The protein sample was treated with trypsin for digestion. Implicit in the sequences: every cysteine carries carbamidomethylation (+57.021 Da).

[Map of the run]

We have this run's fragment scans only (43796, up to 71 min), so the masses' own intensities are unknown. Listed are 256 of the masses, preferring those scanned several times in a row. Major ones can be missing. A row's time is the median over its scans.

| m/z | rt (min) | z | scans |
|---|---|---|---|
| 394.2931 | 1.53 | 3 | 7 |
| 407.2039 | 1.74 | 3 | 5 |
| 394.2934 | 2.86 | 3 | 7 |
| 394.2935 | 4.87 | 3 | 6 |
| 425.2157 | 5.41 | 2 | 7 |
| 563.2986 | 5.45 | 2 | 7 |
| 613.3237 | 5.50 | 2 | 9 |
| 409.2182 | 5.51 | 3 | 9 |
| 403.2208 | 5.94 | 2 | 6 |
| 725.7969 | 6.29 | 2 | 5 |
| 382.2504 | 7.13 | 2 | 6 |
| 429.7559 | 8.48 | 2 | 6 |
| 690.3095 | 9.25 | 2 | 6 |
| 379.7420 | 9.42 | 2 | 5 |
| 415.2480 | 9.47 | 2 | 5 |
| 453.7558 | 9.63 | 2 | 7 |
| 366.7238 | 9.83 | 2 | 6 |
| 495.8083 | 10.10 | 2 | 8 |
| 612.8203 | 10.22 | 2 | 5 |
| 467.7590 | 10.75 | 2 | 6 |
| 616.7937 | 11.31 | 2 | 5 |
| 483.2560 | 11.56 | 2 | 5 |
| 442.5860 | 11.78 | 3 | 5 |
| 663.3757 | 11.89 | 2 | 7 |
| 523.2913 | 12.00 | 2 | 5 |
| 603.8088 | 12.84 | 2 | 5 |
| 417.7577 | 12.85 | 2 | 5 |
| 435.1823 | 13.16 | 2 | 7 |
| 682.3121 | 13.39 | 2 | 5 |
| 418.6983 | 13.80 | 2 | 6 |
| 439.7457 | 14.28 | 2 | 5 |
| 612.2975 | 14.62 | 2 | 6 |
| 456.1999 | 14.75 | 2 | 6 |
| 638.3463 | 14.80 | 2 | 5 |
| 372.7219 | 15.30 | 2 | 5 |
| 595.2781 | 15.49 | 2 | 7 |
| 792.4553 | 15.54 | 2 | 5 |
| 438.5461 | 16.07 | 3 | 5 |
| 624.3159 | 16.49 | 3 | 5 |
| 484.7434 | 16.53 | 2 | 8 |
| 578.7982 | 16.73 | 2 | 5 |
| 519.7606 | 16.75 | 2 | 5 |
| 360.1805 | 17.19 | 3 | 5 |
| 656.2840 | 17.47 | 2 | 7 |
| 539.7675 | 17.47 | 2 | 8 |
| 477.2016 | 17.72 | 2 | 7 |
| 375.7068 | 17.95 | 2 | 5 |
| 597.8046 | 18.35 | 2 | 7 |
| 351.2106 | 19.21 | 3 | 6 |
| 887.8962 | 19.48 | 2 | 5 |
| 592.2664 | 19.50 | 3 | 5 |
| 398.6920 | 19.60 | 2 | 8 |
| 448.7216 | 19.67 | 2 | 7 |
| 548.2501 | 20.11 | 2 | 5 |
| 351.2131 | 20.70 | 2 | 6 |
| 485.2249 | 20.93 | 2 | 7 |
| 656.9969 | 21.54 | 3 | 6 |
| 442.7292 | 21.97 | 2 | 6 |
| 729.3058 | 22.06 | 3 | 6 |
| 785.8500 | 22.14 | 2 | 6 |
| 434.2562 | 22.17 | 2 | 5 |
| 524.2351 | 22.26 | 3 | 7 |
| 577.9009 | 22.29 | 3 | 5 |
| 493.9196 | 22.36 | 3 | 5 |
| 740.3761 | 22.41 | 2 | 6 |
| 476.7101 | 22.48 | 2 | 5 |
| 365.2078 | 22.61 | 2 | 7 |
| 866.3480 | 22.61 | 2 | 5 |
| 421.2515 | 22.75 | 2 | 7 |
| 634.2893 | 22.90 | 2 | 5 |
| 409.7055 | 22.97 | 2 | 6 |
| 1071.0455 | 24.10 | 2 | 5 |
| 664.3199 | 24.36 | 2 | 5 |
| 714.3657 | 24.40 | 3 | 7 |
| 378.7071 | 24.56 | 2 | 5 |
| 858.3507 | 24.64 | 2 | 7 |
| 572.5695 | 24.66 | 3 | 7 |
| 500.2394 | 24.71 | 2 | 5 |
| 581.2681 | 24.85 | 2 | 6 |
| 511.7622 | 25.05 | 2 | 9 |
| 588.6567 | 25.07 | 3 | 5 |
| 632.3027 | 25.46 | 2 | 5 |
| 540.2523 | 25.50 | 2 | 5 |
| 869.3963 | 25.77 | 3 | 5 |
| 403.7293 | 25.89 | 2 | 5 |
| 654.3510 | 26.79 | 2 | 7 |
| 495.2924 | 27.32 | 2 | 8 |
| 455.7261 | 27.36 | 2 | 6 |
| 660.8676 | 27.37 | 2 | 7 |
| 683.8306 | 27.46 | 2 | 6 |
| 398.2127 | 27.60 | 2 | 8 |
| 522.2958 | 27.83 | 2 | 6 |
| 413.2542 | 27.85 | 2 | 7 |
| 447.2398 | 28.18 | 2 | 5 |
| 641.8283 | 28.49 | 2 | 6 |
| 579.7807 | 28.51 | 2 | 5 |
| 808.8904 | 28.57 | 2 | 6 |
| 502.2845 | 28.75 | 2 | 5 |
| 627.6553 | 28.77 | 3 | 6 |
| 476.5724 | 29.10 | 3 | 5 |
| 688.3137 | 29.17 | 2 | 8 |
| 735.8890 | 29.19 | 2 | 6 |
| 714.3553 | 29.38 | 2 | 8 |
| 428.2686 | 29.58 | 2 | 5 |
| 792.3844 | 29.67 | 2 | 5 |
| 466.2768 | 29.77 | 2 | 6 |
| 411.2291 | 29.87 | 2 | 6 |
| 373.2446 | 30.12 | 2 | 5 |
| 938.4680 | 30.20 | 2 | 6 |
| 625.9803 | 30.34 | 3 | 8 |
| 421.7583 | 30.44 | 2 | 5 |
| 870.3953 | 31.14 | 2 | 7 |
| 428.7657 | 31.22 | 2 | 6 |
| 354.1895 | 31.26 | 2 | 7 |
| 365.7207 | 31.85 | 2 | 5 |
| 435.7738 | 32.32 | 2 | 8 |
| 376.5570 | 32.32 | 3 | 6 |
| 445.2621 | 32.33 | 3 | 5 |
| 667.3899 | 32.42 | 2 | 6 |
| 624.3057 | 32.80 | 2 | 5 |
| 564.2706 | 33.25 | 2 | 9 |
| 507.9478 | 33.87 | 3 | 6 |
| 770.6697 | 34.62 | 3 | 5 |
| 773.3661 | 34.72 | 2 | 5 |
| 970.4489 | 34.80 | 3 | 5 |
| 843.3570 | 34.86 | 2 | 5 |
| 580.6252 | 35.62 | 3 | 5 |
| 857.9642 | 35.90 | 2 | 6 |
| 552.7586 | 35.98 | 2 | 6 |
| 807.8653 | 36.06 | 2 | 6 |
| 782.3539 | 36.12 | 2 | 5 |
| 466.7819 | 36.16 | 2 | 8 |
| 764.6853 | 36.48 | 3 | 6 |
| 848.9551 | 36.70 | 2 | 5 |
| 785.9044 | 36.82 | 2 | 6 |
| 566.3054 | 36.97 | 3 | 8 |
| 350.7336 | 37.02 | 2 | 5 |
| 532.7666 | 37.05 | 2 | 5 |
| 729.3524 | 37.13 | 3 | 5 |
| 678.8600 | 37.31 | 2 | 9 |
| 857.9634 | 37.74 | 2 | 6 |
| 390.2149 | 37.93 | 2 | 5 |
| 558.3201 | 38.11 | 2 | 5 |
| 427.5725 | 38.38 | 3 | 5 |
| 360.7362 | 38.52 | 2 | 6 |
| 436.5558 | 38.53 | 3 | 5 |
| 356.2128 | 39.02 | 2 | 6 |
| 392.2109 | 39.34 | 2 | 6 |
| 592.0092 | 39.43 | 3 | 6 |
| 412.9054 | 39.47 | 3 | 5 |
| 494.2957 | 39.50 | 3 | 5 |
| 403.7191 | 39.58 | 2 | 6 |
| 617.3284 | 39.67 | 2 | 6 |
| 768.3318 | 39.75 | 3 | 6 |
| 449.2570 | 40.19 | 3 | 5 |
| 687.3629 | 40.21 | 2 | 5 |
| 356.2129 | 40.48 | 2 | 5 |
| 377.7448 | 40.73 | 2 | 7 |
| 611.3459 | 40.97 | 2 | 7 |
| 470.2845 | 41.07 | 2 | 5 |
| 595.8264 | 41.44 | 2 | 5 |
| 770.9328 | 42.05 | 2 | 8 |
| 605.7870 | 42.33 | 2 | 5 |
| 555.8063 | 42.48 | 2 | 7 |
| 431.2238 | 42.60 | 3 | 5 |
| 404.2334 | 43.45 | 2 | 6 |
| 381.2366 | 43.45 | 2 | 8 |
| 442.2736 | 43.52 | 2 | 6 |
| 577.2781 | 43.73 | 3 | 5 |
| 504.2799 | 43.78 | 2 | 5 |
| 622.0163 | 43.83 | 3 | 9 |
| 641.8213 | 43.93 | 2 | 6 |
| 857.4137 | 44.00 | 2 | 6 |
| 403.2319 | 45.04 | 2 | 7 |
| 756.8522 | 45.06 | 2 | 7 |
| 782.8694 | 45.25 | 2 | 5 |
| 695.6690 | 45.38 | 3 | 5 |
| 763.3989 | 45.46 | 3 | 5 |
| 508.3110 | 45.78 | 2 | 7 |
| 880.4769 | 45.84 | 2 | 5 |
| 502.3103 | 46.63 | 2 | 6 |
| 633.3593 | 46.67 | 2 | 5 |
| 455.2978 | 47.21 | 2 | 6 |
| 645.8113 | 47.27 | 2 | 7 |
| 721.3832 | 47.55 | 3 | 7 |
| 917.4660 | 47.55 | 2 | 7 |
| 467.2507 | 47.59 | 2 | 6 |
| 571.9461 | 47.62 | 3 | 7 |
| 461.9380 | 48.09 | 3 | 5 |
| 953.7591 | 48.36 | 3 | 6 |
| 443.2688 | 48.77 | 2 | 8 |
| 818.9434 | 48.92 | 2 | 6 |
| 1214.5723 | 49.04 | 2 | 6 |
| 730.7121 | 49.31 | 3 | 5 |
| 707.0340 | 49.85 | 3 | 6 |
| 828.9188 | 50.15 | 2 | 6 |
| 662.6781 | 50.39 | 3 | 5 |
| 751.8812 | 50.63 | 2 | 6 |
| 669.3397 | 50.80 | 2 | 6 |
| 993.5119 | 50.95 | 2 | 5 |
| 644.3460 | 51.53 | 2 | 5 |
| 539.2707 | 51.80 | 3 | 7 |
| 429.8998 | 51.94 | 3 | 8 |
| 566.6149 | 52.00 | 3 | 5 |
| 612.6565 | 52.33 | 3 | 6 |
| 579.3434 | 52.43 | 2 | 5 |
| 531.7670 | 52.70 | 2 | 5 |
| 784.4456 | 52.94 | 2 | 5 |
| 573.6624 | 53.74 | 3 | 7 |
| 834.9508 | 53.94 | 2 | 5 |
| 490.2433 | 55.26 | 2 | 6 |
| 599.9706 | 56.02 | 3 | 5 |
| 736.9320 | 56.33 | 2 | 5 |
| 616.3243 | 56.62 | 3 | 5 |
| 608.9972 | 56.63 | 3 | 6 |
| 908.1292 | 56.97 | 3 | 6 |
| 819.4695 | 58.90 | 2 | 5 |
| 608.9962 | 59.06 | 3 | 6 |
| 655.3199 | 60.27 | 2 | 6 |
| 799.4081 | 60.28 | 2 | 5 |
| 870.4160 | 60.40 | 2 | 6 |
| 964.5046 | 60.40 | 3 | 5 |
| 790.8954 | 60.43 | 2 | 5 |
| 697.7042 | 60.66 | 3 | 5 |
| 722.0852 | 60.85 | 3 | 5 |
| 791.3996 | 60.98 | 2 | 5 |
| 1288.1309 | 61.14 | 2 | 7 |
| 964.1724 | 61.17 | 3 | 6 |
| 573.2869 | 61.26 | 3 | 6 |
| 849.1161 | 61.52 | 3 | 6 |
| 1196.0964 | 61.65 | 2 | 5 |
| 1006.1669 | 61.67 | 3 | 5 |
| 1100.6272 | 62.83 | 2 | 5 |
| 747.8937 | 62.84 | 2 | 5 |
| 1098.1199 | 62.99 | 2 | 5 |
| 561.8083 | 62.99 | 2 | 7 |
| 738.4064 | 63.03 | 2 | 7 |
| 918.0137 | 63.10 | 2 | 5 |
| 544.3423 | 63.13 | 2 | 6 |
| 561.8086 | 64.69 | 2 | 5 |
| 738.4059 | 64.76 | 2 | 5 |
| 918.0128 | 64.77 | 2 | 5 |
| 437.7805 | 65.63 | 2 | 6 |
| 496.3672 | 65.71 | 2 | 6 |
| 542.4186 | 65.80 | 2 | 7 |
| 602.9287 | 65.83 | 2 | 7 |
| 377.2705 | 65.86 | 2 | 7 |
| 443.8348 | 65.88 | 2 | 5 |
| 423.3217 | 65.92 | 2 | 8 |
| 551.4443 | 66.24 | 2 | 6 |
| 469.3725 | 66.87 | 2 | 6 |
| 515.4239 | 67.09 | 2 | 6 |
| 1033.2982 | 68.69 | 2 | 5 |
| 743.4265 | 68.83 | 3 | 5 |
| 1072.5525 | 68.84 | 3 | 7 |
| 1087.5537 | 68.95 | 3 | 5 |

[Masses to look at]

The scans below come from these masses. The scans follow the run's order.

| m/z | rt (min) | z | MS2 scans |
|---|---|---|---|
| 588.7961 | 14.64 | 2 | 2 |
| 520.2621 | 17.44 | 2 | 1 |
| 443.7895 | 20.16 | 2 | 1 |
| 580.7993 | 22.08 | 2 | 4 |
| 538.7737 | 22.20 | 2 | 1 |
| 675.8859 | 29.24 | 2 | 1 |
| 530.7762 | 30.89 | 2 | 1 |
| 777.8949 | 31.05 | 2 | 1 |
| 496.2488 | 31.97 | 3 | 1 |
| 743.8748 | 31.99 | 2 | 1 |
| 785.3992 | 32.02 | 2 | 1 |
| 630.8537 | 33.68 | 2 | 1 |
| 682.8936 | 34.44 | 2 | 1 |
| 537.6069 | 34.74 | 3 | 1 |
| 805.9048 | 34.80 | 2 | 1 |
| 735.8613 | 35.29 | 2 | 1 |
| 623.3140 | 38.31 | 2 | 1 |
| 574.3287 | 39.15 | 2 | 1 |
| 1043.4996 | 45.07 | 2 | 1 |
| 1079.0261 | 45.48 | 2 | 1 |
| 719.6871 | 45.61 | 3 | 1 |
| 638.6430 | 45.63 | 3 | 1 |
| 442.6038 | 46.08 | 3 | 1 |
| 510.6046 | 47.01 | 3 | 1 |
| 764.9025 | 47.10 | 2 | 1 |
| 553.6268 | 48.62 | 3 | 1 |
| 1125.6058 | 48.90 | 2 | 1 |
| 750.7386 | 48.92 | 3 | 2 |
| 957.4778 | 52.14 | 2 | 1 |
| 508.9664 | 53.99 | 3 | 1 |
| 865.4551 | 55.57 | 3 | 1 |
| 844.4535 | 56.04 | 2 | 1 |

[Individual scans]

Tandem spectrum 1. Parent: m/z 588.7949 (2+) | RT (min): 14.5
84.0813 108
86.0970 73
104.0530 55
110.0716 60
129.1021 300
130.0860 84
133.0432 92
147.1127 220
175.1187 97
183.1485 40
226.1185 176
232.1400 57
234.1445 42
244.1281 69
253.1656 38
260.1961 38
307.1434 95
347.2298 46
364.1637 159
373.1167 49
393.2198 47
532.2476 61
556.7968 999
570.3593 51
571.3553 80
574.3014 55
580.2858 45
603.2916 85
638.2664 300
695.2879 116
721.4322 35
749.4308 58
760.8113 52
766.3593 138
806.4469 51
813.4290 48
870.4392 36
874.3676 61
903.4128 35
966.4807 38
Assigned peaks:
immonium K-NH3 84.0813
immonium L/I 86.0970
immonium M 104.0530
y1-H2O 129.1021
y1-NH3 130.0860
immonium C(cam) 133.0432
y1 147.1127
b2-NH3 253.1656
y2 307.1434
y3 364.1637
prec-CH4SO++ 556.7968
y5 574.3014
prec-NH3++ 580.2858
b5 603.2916
b7-CH4SO 749.4308
b8-CH4SO 806.4469
b7 813.4290
b9-CH4SO 966.4807
Best hit: IREGM[+15.9949]PIGCK 0.99

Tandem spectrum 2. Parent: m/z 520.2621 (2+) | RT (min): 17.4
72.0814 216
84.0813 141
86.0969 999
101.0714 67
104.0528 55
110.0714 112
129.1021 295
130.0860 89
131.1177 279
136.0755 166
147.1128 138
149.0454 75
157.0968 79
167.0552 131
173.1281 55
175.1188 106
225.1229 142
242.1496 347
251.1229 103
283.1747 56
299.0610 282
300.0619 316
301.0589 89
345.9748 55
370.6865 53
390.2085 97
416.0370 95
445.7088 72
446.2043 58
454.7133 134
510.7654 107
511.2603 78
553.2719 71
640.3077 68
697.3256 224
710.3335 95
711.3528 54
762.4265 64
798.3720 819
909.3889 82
Assigned peaks:
immonium L/I 86.0969
immonium Q 101.0714
immonium Y 136.0755
y1 175.1188
b2-NH3 225.1229
b2 242.1496
y3 390.2085
y8-H2O++ 454.7133
prec-H2O++ 511.2603
y4 553.2719
y5 640.3077
y6 697.3256
y7 798.3720
Best hit: IQTGSYTNR 0.99

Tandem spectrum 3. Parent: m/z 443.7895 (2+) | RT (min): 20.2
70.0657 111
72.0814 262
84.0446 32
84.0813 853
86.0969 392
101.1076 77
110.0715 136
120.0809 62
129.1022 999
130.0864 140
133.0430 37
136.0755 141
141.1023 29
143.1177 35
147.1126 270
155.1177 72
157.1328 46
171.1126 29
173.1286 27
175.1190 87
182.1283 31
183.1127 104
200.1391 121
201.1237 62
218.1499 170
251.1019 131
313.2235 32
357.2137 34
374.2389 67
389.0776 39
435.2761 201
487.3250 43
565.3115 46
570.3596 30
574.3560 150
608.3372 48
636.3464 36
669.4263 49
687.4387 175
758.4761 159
Assigned peaks:
immonium V 72.0814
immonium K-NH3 84.0813
immonium L/I 86.0969
a1 101.1076
y1-H2O 129.1022
y1-NH3 130.0864
int. LG-CO 143.1177
y1 147.1126
int. LG 171.1126
b2-H2O 182.1283
b2-NH3 183.1127
b2 200.1391
y2-NH3 201.1237
y2 218.1499
b3 313.2235
y4-NH3 357.2137
y4 374.2389
prec-NH3++ 435.2761
y5 487.3250
b6 570.3596
y6 574.3560
b7 669.4263
y7 687.4387
y8 758.4761
Best hit: KAISLGVAK 0.99

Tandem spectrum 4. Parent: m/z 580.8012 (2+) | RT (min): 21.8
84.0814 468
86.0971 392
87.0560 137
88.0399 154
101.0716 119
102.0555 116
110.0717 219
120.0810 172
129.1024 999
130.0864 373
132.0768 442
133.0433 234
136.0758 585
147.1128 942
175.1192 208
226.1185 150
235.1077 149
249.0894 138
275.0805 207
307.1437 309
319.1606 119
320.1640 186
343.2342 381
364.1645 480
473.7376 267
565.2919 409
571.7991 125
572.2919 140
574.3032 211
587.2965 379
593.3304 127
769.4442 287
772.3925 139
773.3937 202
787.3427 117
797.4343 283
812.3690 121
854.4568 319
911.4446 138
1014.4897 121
Against scan 1, the neutral mass is about 15.99 Da lighter. The peaks in common include that scan's y1, y2, y3 and y5. Moved by the same mass: scan 1's b5 to 587.2965, b7 to 797.4343.
Assigned peaks:
immonium K-NH3 84.0814
immonium L/I 86.0971
immonium E 102.0555
y1-H2O 129.1024
y1-NH3 130.0864
immonium C(cam) 133.0433
y1 147.1128
y2 307.1437
y3 364.1645
prec-H2O++ 571.7991
prec-NH3++ 572.2919
y5 574.3032
b5 587.2965
a7 769.4442
b7 797.4343
b8 854.4568
b9 1014.4897
Best hit: IREGMPIGCK 0.90

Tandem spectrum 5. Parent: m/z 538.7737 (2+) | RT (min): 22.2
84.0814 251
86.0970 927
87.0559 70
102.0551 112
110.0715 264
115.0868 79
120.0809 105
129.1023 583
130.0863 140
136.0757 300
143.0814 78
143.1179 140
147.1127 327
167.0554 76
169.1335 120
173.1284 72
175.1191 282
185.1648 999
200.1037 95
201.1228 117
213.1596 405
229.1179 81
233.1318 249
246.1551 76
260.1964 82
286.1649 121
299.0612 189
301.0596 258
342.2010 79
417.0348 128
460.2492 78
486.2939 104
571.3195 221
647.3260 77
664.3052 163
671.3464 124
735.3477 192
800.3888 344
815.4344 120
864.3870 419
Assigned peaks:
immonium L/I 86.0970
immonium E 102.0551
y1 175.1191
a2 185.1648
int. VE-CO 201.1228
b2 213.1596
int. VE 229.1179
y2 246.1551
b3 342.2010
y4 460.2492
y6 664.3052
y7-CH4SO 671.3464
y7 735.3477
y8-CH4SO 800.3888
y8 864.3870
Best hit: LVEAGM[+15.9949]DVAR 0.99

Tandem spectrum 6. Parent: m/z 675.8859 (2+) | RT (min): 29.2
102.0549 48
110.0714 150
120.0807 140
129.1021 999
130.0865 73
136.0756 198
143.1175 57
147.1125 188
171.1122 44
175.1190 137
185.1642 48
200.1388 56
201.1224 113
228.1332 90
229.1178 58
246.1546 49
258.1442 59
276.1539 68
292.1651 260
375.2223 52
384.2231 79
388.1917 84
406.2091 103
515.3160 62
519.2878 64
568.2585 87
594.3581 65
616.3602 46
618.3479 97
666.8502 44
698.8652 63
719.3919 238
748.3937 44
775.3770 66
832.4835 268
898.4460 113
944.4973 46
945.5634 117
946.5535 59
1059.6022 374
Assigned peaks:
immonium E 102.0549
y1-H2O 129.1021
y1-NH3 130.0865
immonium Y 136.0756
y1 147.1125
int. NI-CO 200.1388
int. VE-CO 201.1224
int. NI 228.1332
int. VE 229.1178
y2-H2O 258.1442
y2 276.1539
b2 292.1651
y3 375.2223
b3-H2O 388.1917
b3 406.2091
b4 519.2878
y11++ 594.3581
y6 618.3479
y7 719.3919
y8 832.4835
y9 945.5634
y10 1059.6022
Best hit: YKNIITGSVVEK 0.99

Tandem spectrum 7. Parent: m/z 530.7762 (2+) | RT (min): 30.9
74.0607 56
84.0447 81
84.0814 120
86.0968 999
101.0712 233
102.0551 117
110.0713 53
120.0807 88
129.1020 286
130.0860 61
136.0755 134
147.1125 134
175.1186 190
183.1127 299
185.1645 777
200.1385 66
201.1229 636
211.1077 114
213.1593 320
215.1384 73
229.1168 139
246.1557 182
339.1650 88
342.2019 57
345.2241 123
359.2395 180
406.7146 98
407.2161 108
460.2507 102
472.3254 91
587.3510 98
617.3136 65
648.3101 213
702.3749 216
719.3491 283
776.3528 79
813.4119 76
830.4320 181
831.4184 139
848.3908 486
Relative to scan 5, this peptide measures about 15.99 Da lighter. The peaks in common include scan 5's b2, b3, y1, y2 and y4. Shifted by that mass: that scan's y6 to 648.3101, y7 to 719.3491, y8 to 848.3908.
Assigned peaks:
immonium E-H2O 84.0447
immonium L/I 86.0968
immonium E 102.0551
y1 175.1186
a2 185.1645
int. VE-CO 201.1229
int. VE-H2O 211.1077
b2 213.1593
int. VE 229.1168
y2 246.1557
b3 342.2019
y3 345.2241
y4 460.2507
y6 648.3101
y7 719.3491
y8 848.3908
Best hit: LVEAGMDVAR 0.99

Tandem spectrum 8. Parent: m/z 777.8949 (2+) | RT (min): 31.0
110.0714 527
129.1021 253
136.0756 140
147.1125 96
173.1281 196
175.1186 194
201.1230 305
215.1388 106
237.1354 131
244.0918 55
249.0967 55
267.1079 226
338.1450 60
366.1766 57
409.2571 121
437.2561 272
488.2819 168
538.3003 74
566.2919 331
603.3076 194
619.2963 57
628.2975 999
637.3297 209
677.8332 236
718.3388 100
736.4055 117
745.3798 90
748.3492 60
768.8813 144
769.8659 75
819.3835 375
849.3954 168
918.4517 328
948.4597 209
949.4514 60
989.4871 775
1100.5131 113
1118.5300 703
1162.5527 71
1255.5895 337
Assigned peaks:
immonium H 110.0714
a2 173.1281
y1 175.1186
b2 201.1230
int. VH 237.1354
int. HE-H2O 249.0967
int. HE 267.1079
int. HEA 338.1450
int. VHE 366.1766
y4 488.2819
a5 538.3003
b5 566.2919
y5 603.3076
y11-H2O++ 619.2963
y11++ 628.2975
b6 637.3297
y12++ 677.8332
y6 718.3388
prec-H2O++ 768.8813
y7 819.3835
y8 918.4517
y9 989.4871
y10-H2O 1100.5131
y10 1118.5300
y11 1255.5895
Best hit: SLVHEAVTDDEIAR 0.99

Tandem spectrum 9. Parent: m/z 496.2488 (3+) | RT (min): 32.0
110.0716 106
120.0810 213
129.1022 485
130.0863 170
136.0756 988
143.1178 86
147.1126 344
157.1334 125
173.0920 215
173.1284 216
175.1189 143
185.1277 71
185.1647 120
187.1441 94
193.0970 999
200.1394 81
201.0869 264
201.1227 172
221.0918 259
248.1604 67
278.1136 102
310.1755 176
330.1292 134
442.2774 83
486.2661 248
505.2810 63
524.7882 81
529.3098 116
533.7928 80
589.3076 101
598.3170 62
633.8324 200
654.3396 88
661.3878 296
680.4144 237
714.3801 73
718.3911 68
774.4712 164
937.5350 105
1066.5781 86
Assigned peaks:
y1-H2O 129.1022
y1-NH3 130.0863
immonium Y 136.0756
y1 147.1126
int. AE-CO 173.0920
int. VT-CO 173.1284
a2 193.0970
int. AE 201.0869
int. VT 201.1227
b2 221.0918
y2 248.1604
int. AEE 330.1292
y9-H2O++ 524.7882
y9++ 533.7928
y10-H2O++ 589.3076
y10++ 598.3170
y11++ 633.8324
y6 661.3878
y7 774.4712
y8 937.5350
y9 1066.5781
Best hit: GYAEEYLGEKVTK 0.90

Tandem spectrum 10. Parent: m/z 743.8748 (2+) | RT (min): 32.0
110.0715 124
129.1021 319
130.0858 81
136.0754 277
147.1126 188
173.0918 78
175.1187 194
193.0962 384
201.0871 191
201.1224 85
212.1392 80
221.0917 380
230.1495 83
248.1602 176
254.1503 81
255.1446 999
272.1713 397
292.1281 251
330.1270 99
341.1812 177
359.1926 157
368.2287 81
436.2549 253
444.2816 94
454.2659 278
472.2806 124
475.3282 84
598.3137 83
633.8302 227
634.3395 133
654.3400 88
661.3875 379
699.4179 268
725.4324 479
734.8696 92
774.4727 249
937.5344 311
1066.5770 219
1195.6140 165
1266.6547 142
The same neutral mass as scan 9, at another charge and at about the same time. Recurring here: that scan's y1, y2, y6, y7, y8, y9, y10++ and y11++.
Assigned peaks:
y1-H2O 129.1021
y1-NH3 130.0858
immonium Y 136.0754
y1 147.1126
int. AE-CO 173.0918
a2 193.0962
int. AE 201.0871
int. VT 201.1224
b2 221.0917
y2-H2O 230.1495
y2 248.1602
b3 292.1281
int. AEE 330.1270
y4 475.3282
y10++ 598.3137
y11++ 633.8302
y6 661.3875
prec-H2O++ 734.8696
y7 774.4727
y8 937.5344
y9 1066.5770
y10 1195.6140
y11 1266.6547
Best hit: GYAEEYLGEKVTK 0.99

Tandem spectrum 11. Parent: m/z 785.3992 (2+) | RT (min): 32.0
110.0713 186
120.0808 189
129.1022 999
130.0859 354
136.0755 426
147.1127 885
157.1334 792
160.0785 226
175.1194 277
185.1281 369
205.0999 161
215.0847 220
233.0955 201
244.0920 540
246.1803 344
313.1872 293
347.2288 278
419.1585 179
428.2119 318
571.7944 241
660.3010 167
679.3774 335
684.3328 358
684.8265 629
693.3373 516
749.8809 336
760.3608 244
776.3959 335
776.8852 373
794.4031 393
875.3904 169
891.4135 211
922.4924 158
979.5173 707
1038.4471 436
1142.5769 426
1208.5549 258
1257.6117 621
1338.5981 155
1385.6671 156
Assigned peaks:
immonium F 120.0808
y1-H2O 129.1022
y1-NH3 130.0859
immonium Y 136.0755
y1 147.1127
a2 157.1334
b2 185.1281
int. QD 244.0920
y2 246.1803
b3 313.1872
y3 347.2288
b4 428.2119
y10++ 571.7944
y6 679.3774
y12-H2O++ 684.3328
y12-NH3++ 684.8265
y12++ 693.3373
y13++ 749.8809
b7 776.3959
prec-NH3++ 776.8852
y7 794.4031
b8 891.4135
y8 922.4924
y9 979.5173
y10 1142.5769
y11 1257.6117
y12 1385.6671
Best hit: ALQDYGKDQGFTVK 0.99
Another precursor seems to contribute: MTEGIYDHAEFEK, charge 2, m/z 785.35; its peaks: b2 233.0955, b4 419.1585, y6 760.3608, y7 875.3904, y8 1038.4471, y10 1208.5549

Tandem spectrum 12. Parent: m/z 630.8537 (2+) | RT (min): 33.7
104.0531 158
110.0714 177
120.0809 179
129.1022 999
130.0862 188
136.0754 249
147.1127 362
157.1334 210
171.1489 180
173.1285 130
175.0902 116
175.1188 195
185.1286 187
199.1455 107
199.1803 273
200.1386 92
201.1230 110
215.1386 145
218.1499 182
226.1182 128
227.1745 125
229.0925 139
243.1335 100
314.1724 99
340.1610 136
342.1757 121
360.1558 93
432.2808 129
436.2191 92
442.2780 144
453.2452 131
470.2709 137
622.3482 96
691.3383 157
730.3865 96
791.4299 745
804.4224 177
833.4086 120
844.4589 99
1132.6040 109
Assigned peaks:
immonium F 120.0809
y1-H2O 129.1022
y1-NH3 130.0862
y1 147.1127
y2-H2O 200.1386
y2-NH3 201.1230
y2 218.1499
b2-NH3 226.1182
b3-NH3 340.1610
int. NNI 342.1757
int. PFD 360.1558
y4 432.2808
a4 442.2780
b4-NH3 453.2452
b4 470.2709
y7 791.4299
y10 1132.6040
Best hit: KNNIPFDTLAK 0.99

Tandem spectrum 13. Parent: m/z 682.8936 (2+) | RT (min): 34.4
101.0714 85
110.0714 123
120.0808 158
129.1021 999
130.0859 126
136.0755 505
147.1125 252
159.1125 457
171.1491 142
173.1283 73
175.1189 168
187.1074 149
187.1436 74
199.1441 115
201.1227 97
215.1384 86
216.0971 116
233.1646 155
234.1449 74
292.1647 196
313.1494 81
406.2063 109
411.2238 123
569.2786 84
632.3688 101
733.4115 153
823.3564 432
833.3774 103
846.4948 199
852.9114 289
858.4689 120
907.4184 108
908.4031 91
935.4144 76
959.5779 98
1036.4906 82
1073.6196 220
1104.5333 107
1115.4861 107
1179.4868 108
Relative to scan 6, this peptide measures about 14.02 Da heavier. Shared peaks include scan 6's b2, b3 and y1. Moved by the same mass: that scan's y8 to 846.4948, y9 to 959.5779, y10 to 1073.6196.
Assigned peaks:
y1-H2O 129.1021
y1-NH3 130.0859
immonium Y 136.0755
y1 147.1125
b2 292.1647
b3 406.2063
b5 632.3688
b6 733.4115
y8 846.4948
y9 959.5779
y10 1073.6196
Best hit: YKNIITGSVVE[+14.0157]K 0.80

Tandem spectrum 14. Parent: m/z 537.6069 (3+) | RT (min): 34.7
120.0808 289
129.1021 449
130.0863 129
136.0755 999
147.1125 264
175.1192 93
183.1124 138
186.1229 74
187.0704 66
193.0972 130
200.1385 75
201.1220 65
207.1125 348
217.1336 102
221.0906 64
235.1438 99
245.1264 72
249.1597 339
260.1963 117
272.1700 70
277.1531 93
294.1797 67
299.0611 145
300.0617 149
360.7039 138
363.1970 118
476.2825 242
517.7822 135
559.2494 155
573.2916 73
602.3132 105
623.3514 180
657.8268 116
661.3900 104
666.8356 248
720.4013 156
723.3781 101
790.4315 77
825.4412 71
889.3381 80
Assigned peaks:
immonium F 120.0808
y1-H2O 129.1021
y1-NH3 130.0863
immonium Y 136.0755
y1 147.1125
a2 200.1385
y2 260.1963
y9++ 517.7822
b5-H2O 559.2494
y10-H2O++ 573.2916
y6 661.3900
y7 790.4315
Best hit: QVGYEPFETDGKIK 0.90

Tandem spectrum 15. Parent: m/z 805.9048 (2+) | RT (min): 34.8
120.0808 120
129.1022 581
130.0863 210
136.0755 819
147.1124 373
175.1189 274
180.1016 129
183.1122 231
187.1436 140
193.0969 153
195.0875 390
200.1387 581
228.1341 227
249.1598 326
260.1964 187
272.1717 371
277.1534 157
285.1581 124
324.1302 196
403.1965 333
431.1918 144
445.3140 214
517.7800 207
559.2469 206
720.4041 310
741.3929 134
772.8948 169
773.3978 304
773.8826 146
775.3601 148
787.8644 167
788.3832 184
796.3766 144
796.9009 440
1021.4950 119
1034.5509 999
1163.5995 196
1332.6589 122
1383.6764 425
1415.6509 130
Same neutral mass as scan 14, at another charge and at about the same time. Shared peaks include scan 14's y1, y2 and y9++.
Assigned peaks:
immonium F 120.0808
y1-H2O 129.1022
y1-NH3 130.0863
immonium Y 136.0755
y1 147.1124
a2 200.1387
b2 228.1341
y2 260.1964
b3 285.1581
b4-NH3 431.1918
y4 445.3140
y9++ 517.7800
b5-H2O 559.2469
y7-NH3 773.3978
prec-H2O++ 796.9009
y9 1034.5509
y10 1163.5995
y12 1383.6764
Best hit: QVGYEPFETDGKIK 0.99

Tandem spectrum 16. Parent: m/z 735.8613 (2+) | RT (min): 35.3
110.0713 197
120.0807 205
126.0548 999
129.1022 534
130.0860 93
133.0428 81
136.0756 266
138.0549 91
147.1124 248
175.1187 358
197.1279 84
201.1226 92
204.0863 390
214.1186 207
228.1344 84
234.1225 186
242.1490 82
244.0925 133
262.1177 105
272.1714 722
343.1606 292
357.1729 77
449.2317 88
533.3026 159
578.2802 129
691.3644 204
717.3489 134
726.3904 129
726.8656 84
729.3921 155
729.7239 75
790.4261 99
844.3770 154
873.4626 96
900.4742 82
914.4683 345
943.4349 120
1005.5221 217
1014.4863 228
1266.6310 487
Assigned peaks:
y1 175.1187
b3 244.0925
b4 343.1606
y10-NH3++ 449.2317
prec-H2O++ 726.8656
y10 914.4683
Best hit: GADVDVPAGDIGTGAR 0.55

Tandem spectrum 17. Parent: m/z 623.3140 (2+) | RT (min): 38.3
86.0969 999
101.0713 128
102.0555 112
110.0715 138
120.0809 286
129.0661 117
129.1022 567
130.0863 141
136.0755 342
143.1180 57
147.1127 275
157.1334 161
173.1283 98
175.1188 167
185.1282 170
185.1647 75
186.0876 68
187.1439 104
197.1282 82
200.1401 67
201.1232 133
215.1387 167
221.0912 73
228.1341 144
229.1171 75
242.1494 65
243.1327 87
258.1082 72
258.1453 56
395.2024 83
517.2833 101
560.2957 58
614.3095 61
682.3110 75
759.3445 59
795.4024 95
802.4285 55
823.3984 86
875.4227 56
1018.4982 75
Assigned peaks: none
Best hit: unknown

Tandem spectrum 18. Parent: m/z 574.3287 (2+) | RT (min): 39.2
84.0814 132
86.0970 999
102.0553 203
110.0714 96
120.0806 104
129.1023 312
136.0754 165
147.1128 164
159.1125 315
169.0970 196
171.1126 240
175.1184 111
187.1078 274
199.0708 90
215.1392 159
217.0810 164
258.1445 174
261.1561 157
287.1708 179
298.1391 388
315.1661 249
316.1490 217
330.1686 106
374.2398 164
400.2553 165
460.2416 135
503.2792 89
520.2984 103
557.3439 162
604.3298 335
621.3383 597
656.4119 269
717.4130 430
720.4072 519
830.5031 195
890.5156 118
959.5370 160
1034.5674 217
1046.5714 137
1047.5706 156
Assigned peaks:
immonium L/I 86.0970
b2 171.1126
y1 175.1184
b3 258.1445
a4 287.1708
b4 315.1661
y5-CH4SO 557.3439
y5 621.3383
y6-CH4SO 656.4119
y6 720.4072
y8 890.5156
y9-H2O 959.5370
y10 1034.5674
Best hit: IGSGLVTVM[+15.9949]VR 0.99

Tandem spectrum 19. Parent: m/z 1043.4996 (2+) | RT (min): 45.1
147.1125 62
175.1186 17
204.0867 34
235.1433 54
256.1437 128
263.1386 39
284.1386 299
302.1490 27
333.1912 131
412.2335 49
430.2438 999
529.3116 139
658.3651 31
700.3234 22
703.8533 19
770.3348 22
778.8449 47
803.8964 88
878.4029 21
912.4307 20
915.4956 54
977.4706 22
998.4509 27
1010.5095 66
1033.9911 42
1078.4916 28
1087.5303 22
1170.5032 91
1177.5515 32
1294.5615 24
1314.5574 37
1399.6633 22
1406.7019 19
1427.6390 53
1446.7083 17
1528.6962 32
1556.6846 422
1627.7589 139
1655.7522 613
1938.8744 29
Assigned peaks: none
Best hit: unassigned

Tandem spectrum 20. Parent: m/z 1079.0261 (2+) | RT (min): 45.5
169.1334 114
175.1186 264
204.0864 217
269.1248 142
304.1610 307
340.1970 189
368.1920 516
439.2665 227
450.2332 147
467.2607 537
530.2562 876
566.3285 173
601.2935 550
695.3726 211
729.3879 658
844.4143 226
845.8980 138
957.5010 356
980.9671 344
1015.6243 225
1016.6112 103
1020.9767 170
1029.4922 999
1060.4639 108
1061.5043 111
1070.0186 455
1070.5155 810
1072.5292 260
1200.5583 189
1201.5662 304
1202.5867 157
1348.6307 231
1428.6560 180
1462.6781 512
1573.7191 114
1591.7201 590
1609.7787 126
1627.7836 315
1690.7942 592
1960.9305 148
Assigned peaks:
a2 169.1334
y1 175.1186
int. PGN 269.1248
y2 304.1610
a4 340.1970
b4 368.1920
a5 439.2665
b5-NH3 450.2332
b5 467.2607
y4 530.2562
b6 566.3285
y5 601.2935
b7 695.3726
y6 729.3879
y7 844.4143
y14++ 845.8980
y8 957.5010
y17++ 980.9671
y18-NH3++ 1020.9767
y18++ 1029.4922
prec-H2O++ 1070.0186
prec-NH3++ 1070.5155
y9 1072.5292
b11 1200.5583
y10 1201.5662
y11 1348.6307
b13 1428.6560
y12 1462.6781
y13-H2O 1573.7191
y13 1591.7201
b15-H2O 1609.7787
b15 1627.7836
y14 1690.7942
y17 1960.9305
Best hit: VPGNVVENFEDIDKAPEER 0.99

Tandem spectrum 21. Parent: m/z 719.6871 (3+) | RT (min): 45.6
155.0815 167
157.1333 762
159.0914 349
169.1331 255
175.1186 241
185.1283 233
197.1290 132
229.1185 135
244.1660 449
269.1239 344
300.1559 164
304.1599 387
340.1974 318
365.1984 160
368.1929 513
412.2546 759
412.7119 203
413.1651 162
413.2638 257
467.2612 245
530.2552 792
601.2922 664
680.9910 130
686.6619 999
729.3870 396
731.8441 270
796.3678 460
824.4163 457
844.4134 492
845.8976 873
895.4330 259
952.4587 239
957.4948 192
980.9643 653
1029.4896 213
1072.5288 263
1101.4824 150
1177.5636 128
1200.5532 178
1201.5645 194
The same neutral mass as scan 20, in a different charge state and at about the same time. The peaks in common include that scan's y6, y7, y8, y9, y10, y14++, y17++ and y18++.
Assigned peaks:
int. PG 155.0815
a2 169.1331
y1 175.1186
b2 197.1290
int. VE 229.1185
int. PGN 269.1239
y2 304.1599
a4 340.1974
y6++ 365.1984
b4 368.1929
b5 467.2612
y4 530.2552
y5 601.2922
y18+++ 686.6619
y6 729.3870
y12++ 731.8441
y13++ 796.3678
y7 844.4134
y14++ 845.8976
y15++ 895.4330
y16++ 952.4587
y8 957.4948
y17++ 980.9643
y18++ 1029.4896
y9 1072.5288
b11 1200.5532
y10 1201.5645
Best hit: VPGNVVENFEDIDKAPEER 0.99

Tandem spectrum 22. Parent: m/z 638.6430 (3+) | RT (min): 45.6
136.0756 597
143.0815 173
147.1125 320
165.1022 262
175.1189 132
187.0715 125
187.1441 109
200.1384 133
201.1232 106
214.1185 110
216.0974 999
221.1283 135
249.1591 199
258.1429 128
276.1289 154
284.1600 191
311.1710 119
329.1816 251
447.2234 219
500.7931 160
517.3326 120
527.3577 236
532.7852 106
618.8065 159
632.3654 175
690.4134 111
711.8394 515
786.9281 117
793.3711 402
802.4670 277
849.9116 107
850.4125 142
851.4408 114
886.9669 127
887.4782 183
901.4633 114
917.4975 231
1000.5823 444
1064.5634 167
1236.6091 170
Assigned peaks:
immonium Y 136.0756
y1 147.1125
int. AD 187.0715
b2 216.0974
y2-H2O 258.1429
b3-H2O 311.1710
b3 329.1816
y4 517.3326
y9++ 532.7852
y11++ 618.8065
y5 632.3654
y13++ 711.8394
y14++ 793.3711
y7 802.4670
y15++ 849.9116
y15++ isotope 850.4125
y8 917.4975
y9 1064.5634
y11 1236.6091
Best hit: TNLYADGDFDGIDKLEK 0.99

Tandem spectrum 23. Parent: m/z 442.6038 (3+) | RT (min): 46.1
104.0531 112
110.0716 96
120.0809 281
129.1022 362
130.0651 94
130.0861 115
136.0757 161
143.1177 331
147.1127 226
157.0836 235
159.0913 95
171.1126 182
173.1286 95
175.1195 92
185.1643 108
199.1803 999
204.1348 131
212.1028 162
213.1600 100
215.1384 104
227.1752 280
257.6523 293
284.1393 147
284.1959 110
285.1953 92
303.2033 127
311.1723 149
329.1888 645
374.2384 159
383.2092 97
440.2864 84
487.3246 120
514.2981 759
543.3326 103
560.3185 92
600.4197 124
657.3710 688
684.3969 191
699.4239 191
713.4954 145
Assigned peaks:
immonium M 104.0531
y1-H2O 129.1022
y1-NH3 130.0861
y1 147.1127
y2 204.1348
y5++ 257.6523
int. LGI 284.1959
y3 303.2033
int. PNV 311.1723
y5 514.2981
b5 543.3326
y7 684.3969
b7 699.4239
Best hit: MKLGIVGLPNVGK 0.99

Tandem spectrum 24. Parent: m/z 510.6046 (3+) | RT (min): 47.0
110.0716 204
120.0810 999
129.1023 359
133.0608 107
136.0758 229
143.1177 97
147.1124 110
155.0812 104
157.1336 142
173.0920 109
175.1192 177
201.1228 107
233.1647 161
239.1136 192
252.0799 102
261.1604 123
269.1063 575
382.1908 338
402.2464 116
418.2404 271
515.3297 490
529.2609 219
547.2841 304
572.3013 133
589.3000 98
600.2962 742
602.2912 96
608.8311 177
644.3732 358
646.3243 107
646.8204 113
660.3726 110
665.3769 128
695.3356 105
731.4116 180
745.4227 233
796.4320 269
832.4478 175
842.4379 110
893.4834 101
Assigned peaks:
immonium H 110.0716
immonium F 120.0810
y1 133.0608
int. LF-CO 233.1647
int. LF 261.1604
b2 269.1063
b3 382.1908
y3 402.2464
y4 515.3297
b4 529.2609
a5 572.3013
b5 600.2962
y5 644.3732
y6 745.4227
y7 832.4478
Best hit: MHLFAPSTELRLN isolated at M+1 0.99

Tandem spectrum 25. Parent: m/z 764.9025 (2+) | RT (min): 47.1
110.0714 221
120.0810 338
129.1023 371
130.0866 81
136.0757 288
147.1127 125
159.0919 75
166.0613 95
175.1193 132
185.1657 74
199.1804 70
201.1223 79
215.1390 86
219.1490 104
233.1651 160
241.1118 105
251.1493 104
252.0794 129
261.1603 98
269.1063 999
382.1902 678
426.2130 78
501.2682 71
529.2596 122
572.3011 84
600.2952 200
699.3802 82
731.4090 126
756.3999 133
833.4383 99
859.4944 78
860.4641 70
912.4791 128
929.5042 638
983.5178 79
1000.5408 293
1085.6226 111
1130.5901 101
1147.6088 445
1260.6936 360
Assigned peaks:
immonium H 110.0714
immonium F 120.0810
int. LF-CO 233.1651
a2 241.1118
int. HL 251.1493
int. LF 261.1603
b2 269.1063
b3 382.1902
b4 529.2596
a5 572.3011
b5 600.2952
y12++ 699.3802
y8-NH3 912.4791
y8 929.5042
y9-NH3 983.5178
y9 1000.5408
y10-NH3 1130.5901
y10 1147.6088
y11 1260.6936
Best hit: MHLFAPSTELRLN 0.90

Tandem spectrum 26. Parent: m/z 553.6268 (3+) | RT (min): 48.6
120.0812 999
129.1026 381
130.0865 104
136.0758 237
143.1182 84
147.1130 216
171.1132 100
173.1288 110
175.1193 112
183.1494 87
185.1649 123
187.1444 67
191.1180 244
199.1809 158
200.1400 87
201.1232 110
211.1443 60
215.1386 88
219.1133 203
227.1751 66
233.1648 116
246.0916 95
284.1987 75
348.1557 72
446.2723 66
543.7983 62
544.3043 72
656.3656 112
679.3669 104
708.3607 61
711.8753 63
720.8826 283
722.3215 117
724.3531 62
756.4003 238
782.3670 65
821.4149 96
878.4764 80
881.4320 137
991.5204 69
Assigned peaks:
immonium F 120.0812
y1-H2O 129.1026
y1-NH3 130.0865
int. LG-CO 143.1182
y1 147.1130
int. LG 171.1132
int. VT-CO 173.1288
a2 191.1180
int. LL-CO 199.1809
int. VT 201.1232
b2 219.1133
int. LL 227.1751
int. LLG 284.1987
b3 348.1557
y12++ 656.3656
y6 679.3669
y13-H2O++ 711.8753
y13++ 720.8826
y14++ 756.4003
b7 782.3670
b8 881.4320
Best hit: FAELLGEVVTDSTKK plus a sodium ion in place of a proton (+21.982 Da), site not determined 0.90

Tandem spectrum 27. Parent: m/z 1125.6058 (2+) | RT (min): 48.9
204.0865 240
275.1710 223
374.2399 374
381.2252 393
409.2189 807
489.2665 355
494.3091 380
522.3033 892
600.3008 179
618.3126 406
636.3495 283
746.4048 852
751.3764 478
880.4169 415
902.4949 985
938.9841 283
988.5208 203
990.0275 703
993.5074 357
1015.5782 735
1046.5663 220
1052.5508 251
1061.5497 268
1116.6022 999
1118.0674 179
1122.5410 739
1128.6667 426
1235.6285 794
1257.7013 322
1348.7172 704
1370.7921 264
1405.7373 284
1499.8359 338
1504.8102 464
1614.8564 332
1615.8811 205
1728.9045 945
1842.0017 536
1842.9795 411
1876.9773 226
Assigned peaks:
y2 275.1710
y3 374.2399
a4 381.2252
b4 409.2189
y4 489.2665
a5 494.3091
b5 522.3033
y5-H2O 600.3008
y5 618.3126
b6 636.3495
y6 746.4048
b7 751.3764
b8 880.4169
y8 902.4949
b17++ 938.9841
b18++ 988.5208
y17++ 990.0275
b9 993.5074
y9 1015.5782
y18++ 1046.5663
b19++ 1052.5508
prec-H2O++ 1116.6022
b10 1122.5410
y10 1128.6667
b11 1235.6285
y11 1257.7013
b12 1348.7172
y12 1370.7921
b13 1405.7373
y13 1499.8359
b14 1504.8102
y14 1614.8564
b15-NH3 1615.8811
y15 1728.9045
y16 1842.0017
b17 1876.9773
Best hit: GTLHLNDELEILGVKEDVQK 0.99

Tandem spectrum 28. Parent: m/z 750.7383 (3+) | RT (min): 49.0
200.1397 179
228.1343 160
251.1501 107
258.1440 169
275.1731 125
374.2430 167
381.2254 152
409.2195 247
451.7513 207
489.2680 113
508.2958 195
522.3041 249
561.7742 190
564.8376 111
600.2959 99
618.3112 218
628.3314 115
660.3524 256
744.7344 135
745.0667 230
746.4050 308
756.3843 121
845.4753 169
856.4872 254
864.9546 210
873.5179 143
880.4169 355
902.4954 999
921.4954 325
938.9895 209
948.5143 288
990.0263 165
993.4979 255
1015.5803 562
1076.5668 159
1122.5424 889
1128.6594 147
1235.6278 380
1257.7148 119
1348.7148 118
Same neutral mass as scan 27, at another charge and at about the same time. Shared peaks include scan 27's y4, y5, y6, y8, y9, y10, y11 and y17++.
Assigned peaks:
int. LN-CO 200.1397
int. LN 228.1343
int. LH 251.1501
y2-NH3 258.1440
y2 275.1731
y3 374.2430
a4 381.2254
b4 409.2195
y8++ 451.7513
y4 489.2680
y9++ 508.2958
b5 522.3041
b10++ 561.7742
y10++ 564.8376
y5-H2O 600.2959
y5 618.3112
y17+++ 660.3524
prec-H2O+++ 744.7344
prec-NH3+++ 745.0667
y6 746.4050
y7 845.4753
y15++ 864.9546
b8 880.4169
y8 902.4954
y16++ 921.4954
b17++ 938.9895
y17++ 990.0263
b9 993.4979
y9 1015.5803
b10 1122.5424
y10 1128.6594
b11 1235.6278
y11 1257.7148
b12 1348.7148
Best hit: GTLHLNDELEILGVKEDVQK 0.99

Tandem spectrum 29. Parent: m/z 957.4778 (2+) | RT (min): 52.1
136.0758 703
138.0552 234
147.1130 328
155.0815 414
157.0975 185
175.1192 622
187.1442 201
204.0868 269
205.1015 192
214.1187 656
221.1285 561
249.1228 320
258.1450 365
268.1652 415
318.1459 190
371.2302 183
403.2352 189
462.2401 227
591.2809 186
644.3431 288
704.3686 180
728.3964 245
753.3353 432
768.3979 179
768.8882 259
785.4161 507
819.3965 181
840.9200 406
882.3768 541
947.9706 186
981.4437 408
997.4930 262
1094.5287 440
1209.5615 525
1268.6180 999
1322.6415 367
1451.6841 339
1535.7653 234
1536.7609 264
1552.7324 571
Assigned peaks:
immonium Y 136.0758
y1 147.1130
b2 214.1187
y2-NH3 258.1450
int. PGL 268.1652
int. YPG 318.1459
b6 644.3431
y14++ 768.3979
y15-H2O++ 840.9200
prec-NH3++ 947.9706
y8 997.4930
y11 1268.6180
y14 1535.7653
y14 isotope 1536.7609
Best hit: VNYPGLPSSPYYDLAQK isolated at M+2 0.80

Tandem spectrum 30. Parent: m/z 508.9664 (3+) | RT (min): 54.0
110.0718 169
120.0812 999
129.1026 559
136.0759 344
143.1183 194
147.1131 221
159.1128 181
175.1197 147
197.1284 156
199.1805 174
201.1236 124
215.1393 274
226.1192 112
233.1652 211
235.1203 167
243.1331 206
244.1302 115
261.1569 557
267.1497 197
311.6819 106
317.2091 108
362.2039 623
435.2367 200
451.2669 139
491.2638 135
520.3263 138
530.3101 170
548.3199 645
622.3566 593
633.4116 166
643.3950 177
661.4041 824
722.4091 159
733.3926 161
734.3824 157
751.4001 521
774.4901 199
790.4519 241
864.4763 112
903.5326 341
Assigned peaks:
immonium H 110.0718
immonium F 120.0812
y1-H2O 129.1026
y1 147.1131
int. SL 201.1236
int. LE-CO 215.1393
int. PH 235.1203
int. LE 243.1331
y2-NH3 244.1302
y2 261.1569
y5++ 311.6819
y3 362.2039
b4 435.2367
int. HSLL 451.2669
y4-H2O 491.2638
a5 520.3263
b5-H2O 530.3101
b5 548.3199
y5 622.3566
a6 633.4116
b6-H2O 643.3950
b6 661.4041
y6-H2O 733.3926
y6 751.4001
b7 774.4901
y7 864.4763
b8 903.5326
Best hit: IPHSLLLEIFTNK 0.99

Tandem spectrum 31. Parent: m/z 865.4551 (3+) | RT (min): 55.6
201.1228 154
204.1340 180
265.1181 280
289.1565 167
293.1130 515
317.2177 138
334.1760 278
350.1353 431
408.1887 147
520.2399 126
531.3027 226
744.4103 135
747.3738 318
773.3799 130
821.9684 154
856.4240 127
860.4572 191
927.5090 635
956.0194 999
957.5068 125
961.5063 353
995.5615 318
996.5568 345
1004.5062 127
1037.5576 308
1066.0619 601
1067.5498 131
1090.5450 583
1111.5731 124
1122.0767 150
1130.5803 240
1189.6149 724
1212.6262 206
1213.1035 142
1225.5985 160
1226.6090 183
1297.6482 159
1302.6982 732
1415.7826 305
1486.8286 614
Assigned peaks:
int. YE-CO 265.1181
int. YE 293.1130
b3 334.1760
int. YEG 350.1353
b5 520.2399
y4 531.3027
y6 747.3738
y15++ 821.9684
y7 860.4572
y17++ 927.5090
y18++ 956.0194
y8 961.5063
y19++ 1037.5576
y20++ 1066.0619
y9 1090.5450
y21-NH3++ 1122.0767
y21++ 1130.5803
y10 1189.6149
y11 1302.6982
y12 1415.7826
y13 1486.8286
Best hit: AVYEGYGPNGVAIIVETLTDNKNR isolated at M+1 0.90

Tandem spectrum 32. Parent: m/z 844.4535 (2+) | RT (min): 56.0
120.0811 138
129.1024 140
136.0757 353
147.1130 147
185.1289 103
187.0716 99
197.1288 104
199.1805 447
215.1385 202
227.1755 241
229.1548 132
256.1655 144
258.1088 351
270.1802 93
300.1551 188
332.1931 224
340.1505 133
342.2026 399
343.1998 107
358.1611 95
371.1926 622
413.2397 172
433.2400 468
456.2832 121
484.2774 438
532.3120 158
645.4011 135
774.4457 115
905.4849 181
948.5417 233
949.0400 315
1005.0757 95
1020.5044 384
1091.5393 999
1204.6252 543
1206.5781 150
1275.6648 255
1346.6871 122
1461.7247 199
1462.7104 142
Assigned peaks:
y1-H2O 129.1024
y1 147.1130
int. AI 185.1289
int. DA 187.0716
a2 199.1805
b2 227.1755
int. AAI 256.1655
int. DAA 258.1088
int. LDA 300.1551
y3 332.1931
b3 342.2026
int. LDAA 371.1926
b4 413.2397
y4 433.2400
a5 456.2832
b5 484.2774
y5 532.3120
y8 905.4849
y9 1020.5044
y10 1091.5393
y11 1204.6252
y12 1275.6648
y14 1461.7247
Best hit: LLDAAIADMELVTGQK 0.99

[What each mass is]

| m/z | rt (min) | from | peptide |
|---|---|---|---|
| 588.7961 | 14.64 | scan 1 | IREGM[+15.9949]PIGCK |
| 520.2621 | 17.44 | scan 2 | IQTGSYTNR |
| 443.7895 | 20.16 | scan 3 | KAISLGVAK |
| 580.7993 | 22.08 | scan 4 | IREGMPIGCK |
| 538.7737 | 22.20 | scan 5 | LVEAGM[+15.9949]DVAR |
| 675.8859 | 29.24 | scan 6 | YKNIITGSVVEK |
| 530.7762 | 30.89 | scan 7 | LVEAGMDVAR |
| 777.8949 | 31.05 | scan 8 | SLVHEAVTDDEIAR |
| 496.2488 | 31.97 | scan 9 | GYAEEYLGEKVTK |
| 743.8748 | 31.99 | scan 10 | GYAEEYLGEKVTK |
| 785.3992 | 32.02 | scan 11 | ALQDYGKDQGFTVK |
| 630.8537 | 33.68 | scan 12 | KNNIPFDTLAK |
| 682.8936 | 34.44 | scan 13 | YKNIITGSVVE[+14.0157]K (uncertain) |
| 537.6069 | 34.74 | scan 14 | QVGYEPFETDGKIK |
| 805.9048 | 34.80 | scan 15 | QVGYEPFETDGKIK |
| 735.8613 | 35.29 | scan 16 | GADVDVPAGDIGTGAR (uncertain) |
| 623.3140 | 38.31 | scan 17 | no label |
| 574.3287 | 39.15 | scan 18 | IGSGLVTVM[+15.9949]VR |
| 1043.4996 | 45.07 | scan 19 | no label |
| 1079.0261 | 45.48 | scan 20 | VPGNVVENFEDIDKAPEER |
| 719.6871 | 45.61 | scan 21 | VPGNVVENFEDIDKAPEER |
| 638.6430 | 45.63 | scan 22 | TNLYADGDFDGIDKLEK |
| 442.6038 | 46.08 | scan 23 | MKLGIVGLPNVGK |
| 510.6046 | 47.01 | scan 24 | MHLFAPSTELRLN isolated at M+1 |
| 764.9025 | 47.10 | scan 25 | MHLFAPSTELRLN |
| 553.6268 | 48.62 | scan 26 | FAELLGEVVTDSTKK plus a sodium ion in place of a proton (+21.982 Da), site not determined |
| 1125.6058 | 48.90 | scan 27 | GTLHLNDELEILGVKEDVQK |
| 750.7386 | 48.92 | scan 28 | GTLHLNDELEILGVKEDVQK |
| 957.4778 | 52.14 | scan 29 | VNYPGLPSSPYYDLAQK isolated at M+2 (uncertain) |
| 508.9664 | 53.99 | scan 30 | IPHSLLLEIFTNK |
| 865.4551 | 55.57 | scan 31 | AVYEGYGPNGVAIIVETLTDNKNR isolated at M+1 |
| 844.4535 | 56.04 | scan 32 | LLDAAIADMELVTGQK |